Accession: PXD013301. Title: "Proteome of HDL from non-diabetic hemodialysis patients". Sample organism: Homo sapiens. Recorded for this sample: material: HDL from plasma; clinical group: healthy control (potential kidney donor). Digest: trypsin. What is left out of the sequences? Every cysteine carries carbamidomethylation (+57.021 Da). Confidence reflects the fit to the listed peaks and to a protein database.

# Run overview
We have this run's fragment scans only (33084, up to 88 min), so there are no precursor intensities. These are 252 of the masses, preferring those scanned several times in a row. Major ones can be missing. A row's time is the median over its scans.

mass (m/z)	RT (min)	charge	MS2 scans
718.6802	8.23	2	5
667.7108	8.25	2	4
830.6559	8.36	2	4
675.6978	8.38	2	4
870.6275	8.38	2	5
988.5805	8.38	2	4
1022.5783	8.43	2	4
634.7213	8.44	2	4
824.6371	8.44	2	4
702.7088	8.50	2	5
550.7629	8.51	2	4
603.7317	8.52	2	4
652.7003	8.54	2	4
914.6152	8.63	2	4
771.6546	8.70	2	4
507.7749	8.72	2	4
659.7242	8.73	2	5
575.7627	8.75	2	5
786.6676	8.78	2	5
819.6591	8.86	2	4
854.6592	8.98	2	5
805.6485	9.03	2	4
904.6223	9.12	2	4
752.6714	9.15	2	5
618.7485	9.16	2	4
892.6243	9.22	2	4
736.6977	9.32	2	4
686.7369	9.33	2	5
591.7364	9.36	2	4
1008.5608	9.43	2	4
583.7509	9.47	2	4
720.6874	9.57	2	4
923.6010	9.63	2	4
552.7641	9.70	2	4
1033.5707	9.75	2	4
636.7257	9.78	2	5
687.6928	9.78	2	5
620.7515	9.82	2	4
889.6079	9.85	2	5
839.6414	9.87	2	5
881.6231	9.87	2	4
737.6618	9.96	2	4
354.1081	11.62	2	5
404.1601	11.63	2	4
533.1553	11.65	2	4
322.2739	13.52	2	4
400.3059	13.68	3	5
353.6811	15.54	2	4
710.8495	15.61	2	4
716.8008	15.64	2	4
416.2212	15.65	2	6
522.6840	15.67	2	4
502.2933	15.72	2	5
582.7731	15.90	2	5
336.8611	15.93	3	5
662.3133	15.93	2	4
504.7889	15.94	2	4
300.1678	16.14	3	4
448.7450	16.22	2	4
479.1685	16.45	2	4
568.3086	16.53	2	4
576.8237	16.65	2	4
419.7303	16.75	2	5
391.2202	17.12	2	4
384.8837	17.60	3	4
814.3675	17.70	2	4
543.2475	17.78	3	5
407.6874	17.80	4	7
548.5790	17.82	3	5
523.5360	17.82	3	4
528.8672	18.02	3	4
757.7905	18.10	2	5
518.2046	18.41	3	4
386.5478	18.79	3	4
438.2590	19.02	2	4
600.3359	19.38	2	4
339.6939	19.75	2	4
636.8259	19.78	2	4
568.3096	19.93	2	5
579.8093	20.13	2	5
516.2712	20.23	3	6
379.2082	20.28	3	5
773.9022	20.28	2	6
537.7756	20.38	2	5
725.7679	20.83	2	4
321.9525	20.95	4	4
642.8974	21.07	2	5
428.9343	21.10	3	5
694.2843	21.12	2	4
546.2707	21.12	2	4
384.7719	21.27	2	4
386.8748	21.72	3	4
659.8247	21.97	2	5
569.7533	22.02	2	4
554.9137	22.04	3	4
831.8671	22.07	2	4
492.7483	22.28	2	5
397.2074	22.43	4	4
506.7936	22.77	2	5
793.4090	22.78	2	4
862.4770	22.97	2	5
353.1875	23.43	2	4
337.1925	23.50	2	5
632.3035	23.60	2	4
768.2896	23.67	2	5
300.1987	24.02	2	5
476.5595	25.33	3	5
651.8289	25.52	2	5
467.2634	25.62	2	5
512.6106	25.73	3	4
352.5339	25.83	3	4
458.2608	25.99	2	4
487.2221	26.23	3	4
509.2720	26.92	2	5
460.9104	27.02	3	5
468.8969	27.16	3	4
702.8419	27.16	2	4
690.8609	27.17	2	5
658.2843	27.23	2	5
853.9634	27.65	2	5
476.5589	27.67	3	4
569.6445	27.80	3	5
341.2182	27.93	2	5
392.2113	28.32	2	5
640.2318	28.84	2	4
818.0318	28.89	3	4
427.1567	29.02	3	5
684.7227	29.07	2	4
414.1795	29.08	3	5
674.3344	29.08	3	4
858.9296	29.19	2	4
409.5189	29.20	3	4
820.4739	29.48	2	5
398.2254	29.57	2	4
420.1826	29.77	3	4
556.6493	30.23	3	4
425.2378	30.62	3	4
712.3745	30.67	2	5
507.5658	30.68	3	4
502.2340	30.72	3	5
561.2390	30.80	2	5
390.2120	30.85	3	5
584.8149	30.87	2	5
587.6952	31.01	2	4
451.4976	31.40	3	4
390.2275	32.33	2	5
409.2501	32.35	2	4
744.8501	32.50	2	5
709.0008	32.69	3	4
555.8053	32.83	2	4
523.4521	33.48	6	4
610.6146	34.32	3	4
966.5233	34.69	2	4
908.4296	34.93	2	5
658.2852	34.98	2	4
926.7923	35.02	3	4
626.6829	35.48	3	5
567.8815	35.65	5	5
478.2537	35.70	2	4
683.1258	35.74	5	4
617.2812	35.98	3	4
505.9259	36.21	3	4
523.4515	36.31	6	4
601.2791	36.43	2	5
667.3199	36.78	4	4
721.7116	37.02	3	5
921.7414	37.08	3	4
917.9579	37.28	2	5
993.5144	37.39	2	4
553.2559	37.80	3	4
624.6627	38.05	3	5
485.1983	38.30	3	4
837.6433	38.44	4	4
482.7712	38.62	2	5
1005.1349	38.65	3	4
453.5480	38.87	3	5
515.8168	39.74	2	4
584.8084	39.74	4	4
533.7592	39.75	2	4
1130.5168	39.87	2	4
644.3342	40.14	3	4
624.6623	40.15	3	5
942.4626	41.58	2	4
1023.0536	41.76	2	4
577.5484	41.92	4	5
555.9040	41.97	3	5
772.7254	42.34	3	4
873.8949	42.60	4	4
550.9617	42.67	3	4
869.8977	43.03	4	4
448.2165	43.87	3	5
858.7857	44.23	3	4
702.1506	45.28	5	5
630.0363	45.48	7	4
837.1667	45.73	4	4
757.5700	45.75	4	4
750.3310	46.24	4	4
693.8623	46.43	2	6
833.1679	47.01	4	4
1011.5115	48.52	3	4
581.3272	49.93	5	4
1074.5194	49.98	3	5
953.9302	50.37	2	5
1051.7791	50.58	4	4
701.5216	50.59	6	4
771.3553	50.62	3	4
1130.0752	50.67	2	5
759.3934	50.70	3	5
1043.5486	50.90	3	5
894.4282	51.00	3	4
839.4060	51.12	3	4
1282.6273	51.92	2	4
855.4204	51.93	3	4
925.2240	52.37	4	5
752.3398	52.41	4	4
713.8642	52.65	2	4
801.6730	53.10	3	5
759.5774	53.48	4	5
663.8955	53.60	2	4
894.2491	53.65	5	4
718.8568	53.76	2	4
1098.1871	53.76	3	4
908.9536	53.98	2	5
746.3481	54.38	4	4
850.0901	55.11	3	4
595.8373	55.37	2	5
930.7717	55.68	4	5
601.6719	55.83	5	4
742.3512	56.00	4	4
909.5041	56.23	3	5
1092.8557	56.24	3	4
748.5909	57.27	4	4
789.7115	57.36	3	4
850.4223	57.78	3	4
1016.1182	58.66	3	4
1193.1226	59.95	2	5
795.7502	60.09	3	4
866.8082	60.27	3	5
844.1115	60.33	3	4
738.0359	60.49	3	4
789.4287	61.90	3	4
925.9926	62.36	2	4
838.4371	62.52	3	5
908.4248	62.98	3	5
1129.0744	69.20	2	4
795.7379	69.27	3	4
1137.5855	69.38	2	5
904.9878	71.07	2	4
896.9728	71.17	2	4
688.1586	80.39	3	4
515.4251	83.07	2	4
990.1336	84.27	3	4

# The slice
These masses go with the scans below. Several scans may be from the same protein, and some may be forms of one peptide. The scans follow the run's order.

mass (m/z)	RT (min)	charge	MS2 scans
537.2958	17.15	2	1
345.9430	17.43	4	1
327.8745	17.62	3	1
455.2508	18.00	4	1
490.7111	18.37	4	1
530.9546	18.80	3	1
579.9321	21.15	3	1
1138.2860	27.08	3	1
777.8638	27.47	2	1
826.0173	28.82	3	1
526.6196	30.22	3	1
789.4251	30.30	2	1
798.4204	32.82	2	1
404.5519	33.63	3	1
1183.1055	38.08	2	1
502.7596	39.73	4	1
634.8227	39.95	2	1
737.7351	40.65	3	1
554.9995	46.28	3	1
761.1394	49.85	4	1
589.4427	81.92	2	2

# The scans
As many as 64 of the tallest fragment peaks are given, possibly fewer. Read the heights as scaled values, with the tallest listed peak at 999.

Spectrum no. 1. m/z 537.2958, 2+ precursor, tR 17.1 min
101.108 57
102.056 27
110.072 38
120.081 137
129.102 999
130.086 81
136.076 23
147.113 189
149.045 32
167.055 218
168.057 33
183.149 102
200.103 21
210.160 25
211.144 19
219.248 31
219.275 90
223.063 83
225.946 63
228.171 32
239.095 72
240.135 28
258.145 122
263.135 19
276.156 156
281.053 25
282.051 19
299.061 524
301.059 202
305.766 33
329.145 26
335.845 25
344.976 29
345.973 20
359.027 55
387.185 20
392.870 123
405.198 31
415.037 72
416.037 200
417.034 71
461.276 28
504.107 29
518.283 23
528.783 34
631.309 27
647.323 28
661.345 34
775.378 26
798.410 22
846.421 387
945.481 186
Peaks accounted for: 101.108: a1 | 102.056: immonium E | 129.102: y1-H2O | 130.086: y1-NH3 | 147.113: y1 | 210.160: b2-H2O | 211.144: b2-NH3 | 228.171: b2 | 258.145: y2-H2O | 276.156: y2 | 329.145: AQE internal | 387.185: y3-H2O | 405.198: y3 | 518.283: y4 | 528.783: precursor-NH3(2+) | 647.323: y5 | 775.378: y6 | 846.421: y7 | 945.481: y8
Hits: {"KVAQELEEK": "very strong"}

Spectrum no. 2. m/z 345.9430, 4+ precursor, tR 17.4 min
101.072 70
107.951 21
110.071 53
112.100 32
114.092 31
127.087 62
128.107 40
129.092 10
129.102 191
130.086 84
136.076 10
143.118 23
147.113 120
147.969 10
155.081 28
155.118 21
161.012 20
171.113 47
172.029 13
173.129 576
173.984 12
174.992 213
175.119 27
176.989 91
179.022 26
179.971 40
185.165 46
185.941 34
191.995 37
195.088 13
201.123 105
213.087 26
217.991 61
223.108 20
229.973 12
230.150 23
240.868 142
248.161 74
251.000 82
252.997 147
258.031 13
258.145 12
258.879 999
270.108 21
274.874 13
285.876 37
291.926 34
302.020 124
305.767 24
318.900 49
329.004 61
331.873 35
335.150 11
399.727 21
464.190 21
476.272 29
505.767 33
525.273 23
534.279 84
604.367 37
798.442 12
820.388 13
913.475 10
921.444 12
Peaks accounted for: 110.071: immonium H | 129.102: y1-H2O | 130.086: y1-NH3 | 147.113: y1 | 173.129: a2 | 201.123: b2 | 230.150: y2-H2O | 248.161: y2 | 270.108: GPD internal | 399.727: y7(2+) | 476.272: y4 | 505.767: y9(2+) | 525.273: y10-H2O(2+) | 534.279: y10(2+) | 604.367: y5 | 798.442: y7 | 913.475: y8
Hits: {"TVIGPDGHKEVTK": "very strong"}

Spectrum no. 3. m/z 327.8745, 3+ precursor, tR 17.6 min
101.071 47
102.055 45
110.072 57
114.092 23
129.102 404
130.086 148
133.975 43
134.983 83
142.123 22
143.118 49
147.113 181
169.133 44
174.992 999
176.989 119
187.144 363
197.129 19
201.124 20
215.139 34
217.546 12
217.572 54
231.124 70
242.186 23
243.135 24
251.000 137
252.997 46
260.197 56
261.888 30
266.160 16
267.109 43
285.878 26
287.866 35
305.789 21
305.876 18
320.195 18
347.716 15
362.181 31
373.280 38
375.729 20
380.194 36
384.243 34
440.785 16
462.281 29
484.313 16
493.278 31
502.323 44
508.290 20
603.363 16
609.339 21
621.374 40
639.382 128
Peaks accounted for: 102.055: immonium E | 110.072: immonium H | 129.102: y1-H2O | 130.086: y1-NH3 | 147.113: y1 | 187.144: y3(2+) | 197.129: b2-H2O | 215.139: b2 | 242.186: y2-H2O | 260.197: y2 | 320.195: y5(2+) | 362.181: HEL-H2O internal | 373.280: y3 | 375.729: y6-NH3(2+) | 380.194: HEL internal | 384.243: y6(2+) | 440.785: y7(2+) | 462.281: b4-H2O | 484.313: y4-H2O | 493.278: HELL internal | 502.323: y4 | 508.290: IKHE internal | 609.339: b5 | 621.374: y5-H2O | 639.382: y5
Hits: {"TIKHELLK": "very strong"}

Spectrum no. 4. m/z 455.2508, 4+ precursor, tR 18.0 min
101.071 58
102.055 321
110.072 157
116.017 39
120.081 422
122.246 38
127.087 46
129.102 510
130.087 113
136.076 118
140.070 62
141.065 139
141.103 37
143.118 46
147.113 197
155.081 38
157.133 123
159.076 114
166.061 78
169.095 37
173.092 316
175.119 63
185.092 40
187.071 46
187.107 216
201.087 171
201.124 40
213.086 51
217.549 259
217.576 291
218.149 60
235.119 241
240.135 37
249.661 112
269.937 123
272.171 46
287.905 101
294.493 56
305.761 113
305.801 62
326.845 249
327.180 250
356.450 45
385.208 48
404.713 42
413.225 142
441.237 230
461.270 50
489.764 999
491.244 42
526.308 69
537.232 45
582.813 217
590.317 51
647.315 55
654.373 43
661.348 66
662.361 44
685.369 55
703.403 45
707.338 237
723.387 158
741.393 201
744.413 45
Peaks accounted for: 101.071: immonium Q | 110.072: immonium H | 175.119: y1 | 272.171: y2 | 294.493: y8(3+) | 326.845: y9(3+) | 327.180: y9(3+) isotope | 413.225: b4 | 441.237: y8(2+) | 489.764: y9(2+) | 526.308: b5 | 582.813: y11(2+) | 654.373: b6 | 723.387: b7-H2O | 741.393: b7 | 744.413: y7
Hits: {"ARANLQSVPHASASRPR": "very strong"}

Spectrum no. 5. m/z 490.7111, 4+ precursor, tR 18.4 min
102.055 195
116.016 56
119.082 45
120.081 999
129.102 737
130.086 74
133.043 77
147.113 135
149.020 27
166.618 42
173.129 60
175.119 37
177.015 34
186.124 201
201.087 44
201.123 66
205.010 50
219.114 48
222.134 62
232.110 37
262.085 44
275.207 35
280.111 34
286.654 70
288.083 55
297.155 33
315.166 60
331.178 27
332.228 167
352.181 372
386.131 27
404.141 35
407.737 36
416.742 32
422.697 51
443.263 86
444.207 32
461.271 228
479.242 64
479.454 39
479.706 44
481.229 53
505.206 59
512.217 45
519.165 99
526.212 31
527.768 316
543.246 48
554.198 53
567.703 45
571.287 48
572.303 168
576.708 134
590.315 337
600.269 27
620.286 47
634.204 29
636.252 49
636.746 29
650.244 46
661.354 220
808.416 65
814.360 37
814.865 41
Peaks accounted for: 102.055: immonium E | 120.081: immonium F | 129.102: y1-H2O | 130.086: y1-NH3 | 147.113: y1 | 331.178: y6(2+) | 567.703: b10-H2O(2+) | 576.708: b10(2+) | 650.244: b11(2+) | 661.354: y6 | 808.416: y7 | 814.865: y14(2+)
Hits: {"DSEAQRLPDSFKDSPSK with an iron(III) ion in place of three protons (+52.911 Da) (unlocalised)": "weak"}

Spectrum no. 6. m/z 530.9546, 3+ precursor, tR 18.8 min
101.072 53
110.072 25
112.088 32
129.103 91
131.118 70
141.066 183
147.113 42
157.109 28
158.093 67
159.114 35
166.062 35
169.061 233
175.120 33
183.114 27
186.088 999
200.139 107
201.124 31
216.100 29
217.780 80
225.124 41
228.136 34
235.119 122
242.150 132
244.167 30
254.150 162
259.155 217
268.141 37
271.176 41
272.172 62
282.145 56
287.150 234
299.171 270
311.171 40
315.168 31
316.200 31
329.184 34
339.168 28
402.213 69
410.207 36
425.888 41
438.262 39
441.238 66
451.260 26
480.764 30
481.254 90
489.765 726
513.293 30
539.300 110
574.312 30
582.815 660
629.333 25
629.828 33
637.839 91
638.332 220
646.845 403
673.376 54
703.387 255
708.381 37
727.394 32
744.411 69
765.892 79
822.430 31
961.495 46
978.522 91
Compared with scan 4, the neutral mass is about 227.13 Da lighter. The peaks in common include that scan's y1, y2, y7, y8(2+), y9(2+) and y11(2+). Moved by the same mass: scan 4's b4 to 186.088 (b2 here), b5 to 299.171 (b3 here).
Peaks accounted for: 101.072: immonium Q | 110.072: immonium H | 112.088: immonium R-NH3 | 157.109: y1-H2O | 158.093: a2 | 169.061: b2-NH3 | 175.120: y1 | 186.088: b2 | 200.139: NL-CO internal | 216.100: QS internal | 228.136: NL internal | 235.119: PH internal | 242.150: LQ internal | 271.176: a3 | 272.172: y2 | 282.145: b3-NH3 | 299.171: b3 | 311.171: LQS-H2O internal | 315.168: QSV internal | 329.184: LQS internal | 402.213: SASR internal | 410.207: b4-NH3 | 441.238: y8(2+) | 480.764: y9-H2O(2+) | 481.254: y9-NH3(2+) | 489.765: y9(2+) | 539.300: y10(2+) | 582.815: y11(2+) | 637.839: y12-H2O(2+) | 638.332: y12-NH3(2+) | 646.845: y12(2+) | 673.376: y6 | 703.387: y13(2+) | 744.411: y7 | 961.495: y9-NH3 | 978.522: y9
Hits: {"ANLQSVPHASASRPR": "very strong"}

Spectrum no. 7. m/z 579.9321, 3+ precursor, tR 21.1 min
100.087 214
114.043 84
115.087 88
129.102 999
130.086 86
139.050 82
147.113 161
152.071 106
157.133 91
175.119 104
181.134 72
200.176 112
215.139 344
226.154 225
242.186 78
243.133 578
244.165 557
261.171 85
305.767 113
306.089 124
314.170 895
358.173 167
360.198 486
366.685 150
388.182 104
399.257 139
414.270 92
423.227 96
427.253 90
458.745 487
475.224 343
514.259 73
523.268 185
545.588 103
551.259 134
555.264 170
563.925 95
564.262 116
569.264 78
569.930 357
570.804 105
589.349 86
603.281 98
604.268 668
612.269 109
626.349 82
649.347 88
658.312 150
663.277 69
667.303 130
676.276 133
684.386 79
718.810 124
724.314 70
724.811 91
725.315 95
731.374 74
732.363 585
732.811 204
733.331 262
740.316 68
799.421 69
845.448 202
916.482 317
Peaks accounted for: 129.102: y1-H2O | 130.086: y1-NH3 | 147.113: y1 | 226.154: y2-H2O | 244.165: y2 | 388.182: b4 | 414.270: y4 | 626.349: y6 | 724.314: y12-H2O(2+) | 724.811: y12-NH3(2+) | 725.315: y12-NH3(2+) isotope
Hits: {"SGKDPDRFRPDGLPK and an iron(III) ion in place of three protons (+52.911 Da), position not fixed by the fragments": "weak"}

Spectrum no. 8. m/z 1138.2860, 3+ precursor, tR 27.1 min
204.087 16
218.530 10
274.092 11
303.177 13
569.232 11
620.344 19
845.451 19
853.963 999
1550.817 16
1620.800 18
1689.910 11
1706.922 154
Peaks accounted for: 845.451: b14-NH3(2+) | 853.963: b14(2+) | 1689.910: b14-NH3 | 1706.922: b14
Hits: {"NLRHPKLIQLYAVCTLEDPIYIITELMR": "weak"}

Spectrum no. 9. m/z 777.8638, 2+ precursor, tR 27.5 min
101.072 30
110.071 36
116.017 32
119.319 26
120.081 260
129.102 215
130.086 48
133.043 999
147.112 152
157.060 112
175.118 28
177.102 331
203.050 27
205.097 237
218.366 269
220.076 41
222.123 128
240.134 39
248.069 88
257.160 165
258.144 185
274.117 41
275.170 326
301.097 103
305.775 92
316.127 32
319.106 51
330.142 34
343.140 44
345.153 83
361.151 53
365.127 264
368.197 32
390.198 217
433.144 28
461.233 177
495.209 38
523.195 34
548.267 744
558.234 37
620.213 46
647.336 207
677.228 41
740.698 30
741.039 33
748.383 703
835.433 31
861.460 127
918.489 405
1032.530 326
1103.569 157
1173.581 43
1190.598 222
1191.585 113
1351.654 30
Peaks accounted for: 101.072: immonium Q | 120.081: immonium F | 129.102: y1-H2O | 130.086: y1-NH3 | 133.043: immonium C(cam) | 147.112: y1 | 177.102: a2 | 205.097: b2 | 220.076: CS-CO internal | 248.069: CS internal | 257.160: y2-H2O | 258.144: y2-NH3 | 275.170: y2 | 301.097: CSA-H2O internal | 319.106: CSA internal | 330.142: SANG internal | 365.127: b3 | 390.198: y3 | 461.233: y4 | 523.195: b5 | 548.267: y5 | 620.213: b6-NH3 | 647.336: y6 | 677.228: b7-NH3 | 748.383: y7 | 861.460: y8 | 918.489: y9 | 1032.530: y10 | 1103.569: y11 | 1173.581: y12-NH3 | 1190.598: y12
Hits: {"GFCSANGITVSADQK": "very strong"}

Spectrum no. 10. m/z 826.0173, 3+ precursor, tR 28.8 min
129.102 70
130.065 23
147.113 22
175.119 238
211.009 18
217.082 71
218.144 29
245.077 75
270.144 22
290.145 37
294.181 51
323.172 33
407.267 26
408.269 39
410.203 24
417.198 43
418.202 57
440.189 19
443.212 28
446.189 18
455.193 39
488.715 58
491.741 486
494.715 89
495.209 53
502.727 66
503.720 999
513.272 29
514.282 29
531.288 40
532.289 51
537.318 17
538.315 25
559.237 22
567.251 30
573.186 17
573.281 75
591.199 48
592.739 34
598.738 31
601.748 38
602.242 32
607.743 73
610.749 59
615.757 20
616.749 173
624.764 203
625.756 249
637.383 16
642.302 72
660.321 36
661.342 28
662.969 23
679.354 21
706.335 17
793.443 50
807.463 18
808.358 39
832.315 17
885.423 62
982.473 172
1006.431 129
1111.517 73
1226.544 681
Peaks accounted for: no ion series assigned
Hits: no confident match

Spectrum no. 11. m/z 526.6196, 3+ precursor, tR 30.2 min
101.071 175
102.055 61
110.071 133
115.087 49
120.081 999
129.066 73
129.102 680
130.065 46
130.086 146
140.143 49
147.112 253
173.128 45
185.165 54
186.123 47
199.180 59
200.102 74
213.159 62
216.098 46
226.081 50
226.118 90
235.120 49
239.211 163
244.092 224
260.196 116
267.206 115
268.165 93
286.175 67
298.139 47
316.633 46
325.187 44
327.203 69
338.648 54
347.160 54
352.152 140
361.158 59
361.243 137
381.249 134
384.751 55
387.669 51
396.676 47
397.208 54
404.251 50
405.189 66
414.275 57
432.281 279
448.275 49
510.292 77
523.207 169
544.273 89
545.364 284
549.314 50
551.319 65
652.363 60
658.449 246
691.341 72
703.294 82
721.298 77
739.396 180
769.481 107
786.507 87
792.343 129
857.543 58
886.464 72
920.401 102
Peaks accounted for: 101.071: a2 | 110.071: immonium H | 129.066: b2 | 129.102: y1-H2O | 130.086: y1-NH3 | 147.112: y1 | 200.102: AQ internal | 226.118: b3 | 235.120: PH internal | 260.196: y2 | 268.165: IAT-H2O internal | 286.175: IAT internal | 352.152: b7-H2O(2+) | 361.158: b7(2+) | 361.243: y3 | 384.751: y7-H2O(2+) | 387.669: b8-H2O(2+) | 396.676: b8(2+) | 432.281: y4 | 523.207: b5 | 545.364: y5 | 658.449: y6 | 703.294: b7-H2O | 769.481: y7-NH3 | 786.507: y7 | 792.343: b8 | 857.543: y8 | 920.401: b9
Hits: {"AGPHCPTAQLIATLK": "very strong"}

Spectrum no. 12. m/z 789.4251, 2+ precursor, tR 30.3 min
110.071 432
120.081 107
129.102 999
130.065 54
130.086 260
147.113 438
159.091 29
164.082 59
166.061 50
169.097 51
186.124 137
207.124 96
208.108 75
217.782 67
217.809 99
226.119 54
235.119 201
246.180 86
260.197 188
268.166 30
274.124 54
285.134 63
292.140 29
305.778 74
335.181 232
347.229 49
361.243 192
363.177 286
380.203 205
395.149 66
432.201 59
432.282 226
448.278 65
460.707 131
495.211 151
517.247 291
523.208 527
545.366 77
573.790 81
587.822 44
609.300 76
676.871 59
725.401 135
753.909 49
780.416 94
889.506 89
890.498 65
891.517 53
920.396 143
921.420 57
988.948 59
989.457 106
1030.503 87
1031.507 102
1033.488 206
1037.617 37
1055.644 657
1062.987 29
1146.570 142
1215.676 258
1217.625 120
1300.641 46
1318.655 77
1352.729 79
Same neutral mass as scan 11, in a different charge state and at about the same time. Shared peaks include that scan's b3, b5, b9, y1, y2, y3, y4 and y5.
Peaks accounted for: 110.071: immonium H | 129.102: y1-H2O | 130.086: y1-NH3 | 147.113: y1 | 207.124: PH-CO internal | 208.108: b3-H2O | 226.119: b3 | 235.119: PH internal | 260.197: y2 | 292.140: GPH internal | 335.181: a4 | 361.243: y3 | 363.177: b4 | 395.149: PHC internal | 432.282: y4 | 460.707: b9(2+) | 495.211: a5 | 517.247: b10(2+) | 523.208: b5 | 545.366: y5 | 573.790: b11(2+) | 676.871: y12(2+) | 725.401: y13(2+) | 753.909: y14(2+) | 780.416: precursor-H2O(2+) | 920.396: b9 | 1033.488: b10 | 1055.644: y10 | 1146.570: b11 | 1215.676: y11 | 1300.641: b13-H2O | 1318.655: b13 | 1352.729: y12
Hits: {"AGPHCPTAQLIATLK": "very strong"}

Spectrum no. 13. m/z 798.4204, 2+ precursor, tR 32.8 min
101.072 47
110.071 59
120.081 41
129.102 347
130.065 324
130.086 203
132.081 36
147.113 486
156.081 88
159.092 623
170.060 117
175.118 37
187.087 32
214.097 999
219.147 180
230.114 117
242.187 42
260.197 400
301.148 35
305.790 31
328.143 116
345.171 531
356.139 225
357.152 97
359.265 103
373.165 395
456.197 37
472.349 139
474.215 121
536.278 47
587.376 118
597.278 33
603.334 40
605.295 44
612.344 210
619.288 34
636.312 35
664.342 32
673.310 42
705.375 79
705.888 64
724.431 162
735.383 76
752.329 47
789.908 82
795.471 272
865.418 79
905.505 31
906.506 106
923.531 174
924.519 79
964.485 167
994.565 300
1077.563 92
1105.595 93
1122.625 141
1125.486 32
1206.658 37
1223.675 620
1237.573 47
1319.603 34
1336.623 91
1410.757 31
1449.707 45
Peaks accounted for: 101.072: immonium Q | 110.071: immonium H | 129.102: y1-H2O | 130.086: y1-NH3 | 147.113: y1 | 159.092: immonium W | 230.114: TQ internal | 242.187: y2-H2O | 260.197: y2 | 301.148: TQA internal | 345.171: a2 | 359.265: y3 | 373.165: b2 | 456.197: b3-H2O | 472.349: y4 | 474.215: b3 | 587.376: y5 | 603.334: y11-H2O(2+) | 612.344: y11(2+) | 619.288: b10(2+) | 673.310: b5 | 705.375: y12(2+) | 724.431: y6 | 789.908: precursor-NH3(2+) | 795.471: y7 | 906.506: y8-NH3 | 923.531: y8 | 994.565: y9 | 1105.595: y10-NH3 | 1122.625: y10 | 1206.658: y11-NH3 | 1223.675: y11 | 1237.573: b10 | 1319.603: b11-NH3
Hits: {"WWTQAQAHDLVIK": "very strong"}

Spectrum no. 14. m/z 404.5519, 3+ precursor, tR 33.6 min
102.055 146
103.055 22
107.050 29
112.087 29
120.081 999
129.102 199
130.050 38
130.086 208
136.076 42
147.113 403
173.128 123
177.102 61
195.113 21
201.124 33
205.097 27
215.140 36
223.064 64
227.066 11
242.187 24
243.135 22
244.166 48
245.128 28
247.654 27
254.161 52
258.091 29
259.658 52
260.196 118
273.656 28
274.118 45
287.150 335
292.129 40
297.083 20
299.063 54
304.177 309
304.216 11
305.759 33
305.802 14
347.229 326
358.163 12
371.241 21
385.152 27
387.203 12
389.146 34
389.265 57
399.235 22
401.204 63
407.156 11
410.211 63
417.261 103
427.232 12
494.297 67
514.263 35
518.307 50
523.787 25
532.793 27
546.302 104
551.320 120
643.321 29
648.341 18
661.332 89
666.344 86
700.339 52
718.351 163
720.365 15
Peaks accounted for: 102.055: immonium E | 112.087: immonium R-NH3 | 120.081: immonium F | 129.102: y1-H2O | 130.086: y1-NH3 | 147.113: y1 | 173.128: SL-CO internal | 177.102: GF-CO internal | 201.124: SL internal | 205.097: GF internal | 215.140: IE-CO internal | 242.187: y2-H2O | 243.135: IE internal | 247.654: y4(2+) | 260.196: y2 | 273.656: b4(2+) | 274.118: GFS-H2O internal | 287.150: b2-NH3 | 292.129: GFS internal | 304.177: b2 | 347.229: y3 | 358.163: IED internal | 389.265: a3 | 399.235: RIE internal | 407.156: DGFS internal | 417.261: b3 | 494.297: y4 | 514.263: RIED internal | 518.307: a4 | 523.787: y9-H2O(2+) | 532.793: y9(2+) | 546.302: b4 | 551.320: y5 | 643.321: b5-H2O | 648.341: y6-H2O | 661.332: b5 | 666.344: y6 | 700.339: b6-H2O | 718.351: b6
Hits: {"FRIEDGFSLK": "very strong"}

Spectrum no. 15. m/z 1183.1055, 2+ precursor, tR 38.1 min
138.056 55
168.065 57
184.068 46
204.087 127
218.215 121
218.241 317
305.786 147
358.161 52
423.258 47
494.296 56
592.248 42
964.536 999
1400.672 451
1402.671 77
Peaks accounted for: 494.296: y4 | 964.536: y8 | 1400.672: b11
Hits: {"VTEMYFQLKEMNEKVSFIK with an M+1 precursor": "very weak"}

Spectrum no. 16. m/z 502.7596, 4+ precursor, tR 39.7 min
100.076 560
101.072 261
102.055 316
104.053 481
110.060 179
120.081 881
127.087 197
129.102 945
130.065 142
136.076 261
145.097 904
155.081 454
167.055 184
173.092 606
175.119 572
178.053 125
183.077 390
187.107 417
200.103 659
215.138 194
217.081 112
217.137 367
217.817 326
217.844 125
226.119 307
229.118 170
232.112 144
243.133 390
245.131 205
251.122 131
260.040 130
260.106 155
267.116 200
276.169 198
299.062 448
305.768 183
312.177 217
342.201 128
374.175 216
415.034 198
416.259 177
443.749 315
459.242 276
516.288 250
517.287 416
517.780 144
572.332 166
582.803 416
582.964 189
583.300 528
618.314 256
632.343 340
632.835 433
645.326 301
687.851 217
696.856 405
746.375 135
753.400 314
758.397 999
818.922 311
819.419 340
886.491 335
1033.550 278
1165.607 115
Peaks accounted for: 101.072: immonium Q | 102.055: immonium E | 104.053: immonium M | 120.081: immonium F | 145.097: a2 | 155.081: b2-H2O | 173.092: b2 | 175.119: y1 | 200.103: AQ internal | 215.138: LE-CO internal | 217.137: ML-CO internal | 226.119: b3-H2O | 229.118: EV internal | 232.112: QM-CO internal | 243.133: LE internal | 245.131: ML internal | 260.106: QM internal | 276.169: FK internal | 312.177: y2 | 342.201: LEV internal | 374.175: MLE internal | 443.749: y7(2+) | 459.242: y3 | 517.287: y8(2+) | 572.332: y4 | 582.803: y9(2+) | 583.300: y9(2+) isotope | 632.343: y10(2+) | 645.326: b12-H2O(2+) | 687.851: y11-H2O(2+) | 696.856: y11(2+) | 753.400: y12(2+) | 758.397: y6 | 818.922: y13(2+) | 819.419: y13(2+) isotope | 886.491: y7 | 1033.550: y8
Hits: {"ATAQMLEVMFKGEIFHR": "very strong"}

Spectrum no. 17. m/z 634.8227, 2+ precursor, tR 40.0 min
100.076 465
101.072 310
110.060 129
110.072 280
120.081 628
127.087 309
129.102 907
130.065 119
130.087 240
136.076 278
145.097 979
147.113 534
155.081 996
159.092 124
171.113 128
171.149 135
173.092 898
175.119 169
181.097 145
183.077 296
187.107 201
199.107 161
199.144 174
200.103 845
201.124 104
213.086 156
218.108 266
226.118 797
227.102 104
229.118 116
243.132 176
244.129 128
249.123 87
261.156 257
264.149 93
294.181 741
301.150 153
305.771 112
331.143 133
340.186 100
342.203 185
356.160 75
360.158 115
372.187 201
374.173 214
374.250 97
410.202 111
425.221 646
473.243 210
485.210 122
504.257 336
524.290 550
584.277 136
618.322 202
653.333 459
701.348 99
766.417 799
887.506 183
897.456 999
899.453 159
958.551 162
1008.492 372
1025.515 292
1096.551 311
Peaks accounted for: 101.072: immonium Q | 120.081: immonium F | 129.102: y1-H2O | 130.087: y1-NH3 | 145.097: a2 | 147.113: y1 | 155.081: b2-H2O | 173.092: b2 | 200.103: AQ internal | 201.124: EV-CO internal | 226.118: b3-H2O | 229.118: EV internal | 243.132: LE internal | 244.129: b3 | 294.181: y2 | 301.150: TAQ internal | 331.143: AQM internal | 342.203: LEV internal | 360.158: EVM internal | 372.187: b4 | 374.173: MLE internal | 425.221: y3 | 473.243: MLEV internal | 504.257: y8-H2O(2+) | 524.290: y4 | 653.333: y5 | 766.417: y6 | 897.456: y7 | 1008.492: y8-NH3 | 1025.515: y8 | 1096.551: y9
Hits: {"ATAQMLEVMFK": "very strong"}

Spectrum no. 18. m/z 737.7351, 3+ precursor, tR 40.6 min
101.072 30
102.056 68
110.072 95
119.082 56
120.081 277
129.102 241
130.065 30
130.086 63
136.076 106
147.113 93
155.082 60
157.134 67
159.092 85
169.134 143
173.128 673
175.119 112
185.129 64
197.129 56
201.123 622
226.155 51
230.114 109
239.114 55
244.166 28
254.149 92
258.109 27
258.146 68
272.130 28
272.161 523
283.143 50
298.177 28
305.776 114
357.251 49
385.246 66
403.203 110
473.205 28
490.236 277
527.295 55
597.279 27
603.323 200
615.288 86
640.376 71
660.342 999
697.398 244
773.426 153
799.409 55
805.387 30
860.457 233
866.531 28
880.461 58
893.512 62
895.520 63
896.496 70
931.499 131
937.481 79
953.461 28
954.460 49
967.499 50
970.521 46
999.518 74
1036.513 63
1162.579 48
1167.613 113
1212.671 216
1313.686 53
Peaks accounted for: 110.072: immonium H | 120.081: immonium F | 157.134: LA-CO internal | 173.128: a2 | 175.119: y1 | 185.129: LA internal | 201.123: b2 | 239.114: HT internal | 244.166: a3 | 254.149: b3-H2O | 258.146: SLG internal | 272.161: b3 | 357.251: a4 | 385.246: b4 | 403.203: y3 | 473.205: y4-NH3 | 490.236: y4 | 603.323: y5 | 660.342: y6 | 773.426: y7 | 860.457: y8 | 880.461: b9-H2O | 931.499: y9 | 970.521: y19(2+) | 999.518: b10 | 1167.613: b12 | 1212.671: y12
Hits: {"SLALGTFAHTPALASLGLSNNR": "very strong"}

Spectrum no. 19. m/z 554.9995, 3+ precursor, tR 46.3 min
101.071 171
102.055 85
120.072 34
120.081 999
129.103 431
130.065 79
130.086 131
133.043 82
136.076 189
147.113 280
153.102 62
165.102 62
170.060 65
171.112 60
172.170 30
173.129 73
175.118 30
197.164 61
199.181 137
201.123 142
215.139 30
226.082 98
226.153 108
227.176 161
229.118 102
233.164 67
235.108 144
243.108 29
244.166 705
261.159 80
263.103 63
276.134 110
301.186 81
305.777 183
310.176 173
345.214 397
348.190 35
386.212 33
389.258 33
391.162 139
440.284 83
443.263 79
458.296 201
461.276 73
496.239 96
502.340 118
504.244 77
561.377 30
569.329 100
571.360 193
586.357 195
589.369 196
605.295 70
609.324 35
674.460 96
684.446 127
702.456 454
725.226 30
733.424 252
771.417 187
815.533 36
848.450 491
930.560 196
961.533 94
Peaks accounted for: 101.071: immonium Q | 120.081: immonium F | 129.103: y1-H2O | 130.086: y1-NH3 | 147.113: y1 | 173.129: LS-CO internal | 199.181: LL-CO internal | 201.123: LS internal | 215.139: IT internal | 226.153: y2-H2O | 227.176: LL internal | 229.118: LD internal | 233.164: LF-CO internal | 235.108: DF-CO internal | 244.166: y2 | 261.159: LF internal | 263.103: DF internal | 276.134: FQ internal | 345.214: y3 | 348.190: FLS internal | 389.258: b3 | 391.162: DFQ internal | 440.284: y4-H2O | 458.296: y4 | 461.276: LFLS internal | 502.340: b4 | 504.244: LDFQ internal | 561.377: a5 | 569.329: y5-NH3 | 571.360: b5-H2O | 586.357: y5 | 589.369: b5 | 674.460: a6 | 684.446: b6-H2O | 702.456: b6 | 733.424: y6 | 815.533: b7 | 848.450: y7 | 930.560: b8 | 961.533: y8
Hits: {"KLFLSLLDFQITPK": "very strong"}

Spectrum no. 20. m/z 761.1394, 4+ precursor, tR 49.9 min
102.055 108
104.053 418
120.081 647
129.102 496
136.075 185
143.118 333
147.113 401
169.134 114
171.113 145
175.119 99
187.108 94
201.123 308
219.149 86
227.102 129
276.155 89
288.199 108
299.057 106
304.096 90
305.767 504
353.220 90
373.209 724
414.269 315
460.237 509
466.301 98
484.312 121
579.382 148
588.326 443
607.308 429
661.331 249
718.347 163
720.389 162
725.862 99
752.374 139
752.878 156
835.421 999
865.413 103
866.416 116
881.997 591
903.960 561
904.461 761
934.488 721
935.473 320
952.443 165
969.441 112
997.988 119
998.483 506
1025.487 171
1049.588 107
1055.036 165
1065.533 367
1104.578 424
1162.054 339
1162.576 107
Relative to scan 14, this peptide measures about 1829.89 Da heavier. The peaks in common include scan 14's b5, b6 and y1. Moved by the same mass, divided by the ion's charge: scan 14's y4(2+) to 1162.576 (y20(2+) here).
Peaks accounted for: 102.055: immonium E | 104.053: immonium M | 120.081: immonium F | 129.102: y1-H2O | 143.118: GL-CO internal | 147.113: y1 | 171.113: GL internal | 187.108: y3(2+) | 201.123: SL internal | 227.102: PE internal | 276.155: y2 | 304.096: DMG internal | 373.209: y3 | 460.237: y4 | 607.308: y5 | 661.331: b5 | 718.347: b6 | 720.389: y6 | 725.862: b12(2+) | 835.421: y7 | 865.413: b7 | 903.960: b15(2+) | 904.461: b15(2+) isotope | 934.488: y8 | 952.443: b8 | 997.988: b17(2+) | 1065.533: b9 | 1104.578: y10 | 1162.576: y20(2+)
Hits: {"FRIEDGFSLKEQLQDMGLVDLFSPEK": "very strong"}

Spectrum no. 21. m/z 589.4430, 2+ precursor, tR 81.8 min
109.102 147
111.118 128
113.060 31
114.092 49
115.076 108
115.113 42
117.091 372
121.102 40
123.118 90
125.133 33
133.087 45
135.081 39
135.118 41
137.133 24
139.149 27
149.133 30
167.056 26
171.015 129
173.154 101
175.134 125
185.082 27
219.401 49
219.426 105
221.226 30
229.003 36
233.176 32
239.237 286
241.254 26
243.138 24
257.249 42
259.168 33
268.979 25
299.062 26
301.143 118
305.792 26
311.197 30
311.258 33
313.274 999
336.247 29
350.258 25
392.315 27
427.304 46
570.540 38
Peaks accounted for: no ion series assigned
Hits: no reliable match

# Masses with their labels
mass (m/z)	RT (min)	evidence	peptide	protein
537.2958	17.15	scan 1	KVAQELEEK	APOL1
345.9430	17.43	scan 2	TVIGPDGHKEVTK	FGA
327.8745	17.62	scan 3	TIKHELLK	PON3
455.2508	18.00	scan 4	ARANLQSVPHASASRPR	APOL1
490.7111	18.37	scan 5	DSEAQRLPDSFKDSPSK with an iron(III) ion in place of three protons (+52.911 Da); the site is not settled (only a guess)	STOM, if the peptide is right
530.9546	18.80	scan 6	ANLQSVPHASASRPR	APOL1
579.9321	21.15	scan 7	SGKDPDRFRPDGLPK with an iron(III) ion in place of three protons (+52.911 Da); the site is not settled (only a guess)	SAA4, if the peptide is right
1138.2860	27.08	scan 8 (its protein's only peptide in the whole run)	NLRHPKLIQLYAVCTLEDPIYIITELMR (uncertain)	FRK, if the peptide is right (rests on one peptide)
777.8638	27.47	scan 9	GFCSANGITVSADQK	PON3
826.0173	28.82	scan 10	unassigned	-
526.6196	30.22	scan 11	AGPHCPTAQLIATLK	PF4 (or a close relative)
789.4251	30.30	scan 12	AGPHCPTAQLIATLK	PF4 (or a close relative)
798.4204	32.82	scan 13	WWTQAQAHDLVIK	APOL1
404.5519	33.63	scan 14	FRIEDGFSLK	SERPINC1
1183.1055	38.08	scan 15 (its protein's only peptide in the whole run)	VTEMYFQLKEMNEKVSFIK with an M+1 precursor (only a guess)	TRPM6, if the peptide is right (rests on one peptide)
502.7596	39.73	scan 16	ATAQMLEVMFKGEIFHR	LBP
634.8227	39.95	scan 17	ATAQMLEVMFK	LBP
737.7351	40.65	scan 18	SLALGTFAHTPALASLGLSNNR	IGFALS
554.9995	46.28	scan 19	KLFLSLLDFQITPK	CETP
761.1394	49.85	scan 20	FRIEDGFSLKEQLQDMGLVDLFSPEK	SERPINC1
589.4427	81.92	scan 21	unassigned	-

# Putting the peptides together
- Scans 1, 4, 6 and 13: 4 peptides of Apolipoprotein L1 (APOL1, O14791). These scans cover residues 234-246, 289-305 and 373-381 of its 398 residues.
- Scans 3 and 9: 2 peptides of Serum paraoxonase/lactonase 3 (PON3, Q15166). These scans cover residues 157-164 and 218-232 of its 354 residues.
- Scans 14 and 20: 2 peptides of Antithrombin-III (SERPINC1, P01008). These scans cover residues 355-380 of its 464 residues.
- Scans 16 and 17: 2 peptides of Lipopolysaccharide-binding protein (LBP, P18428). These scans cover residues 238-254 of its 481 residues.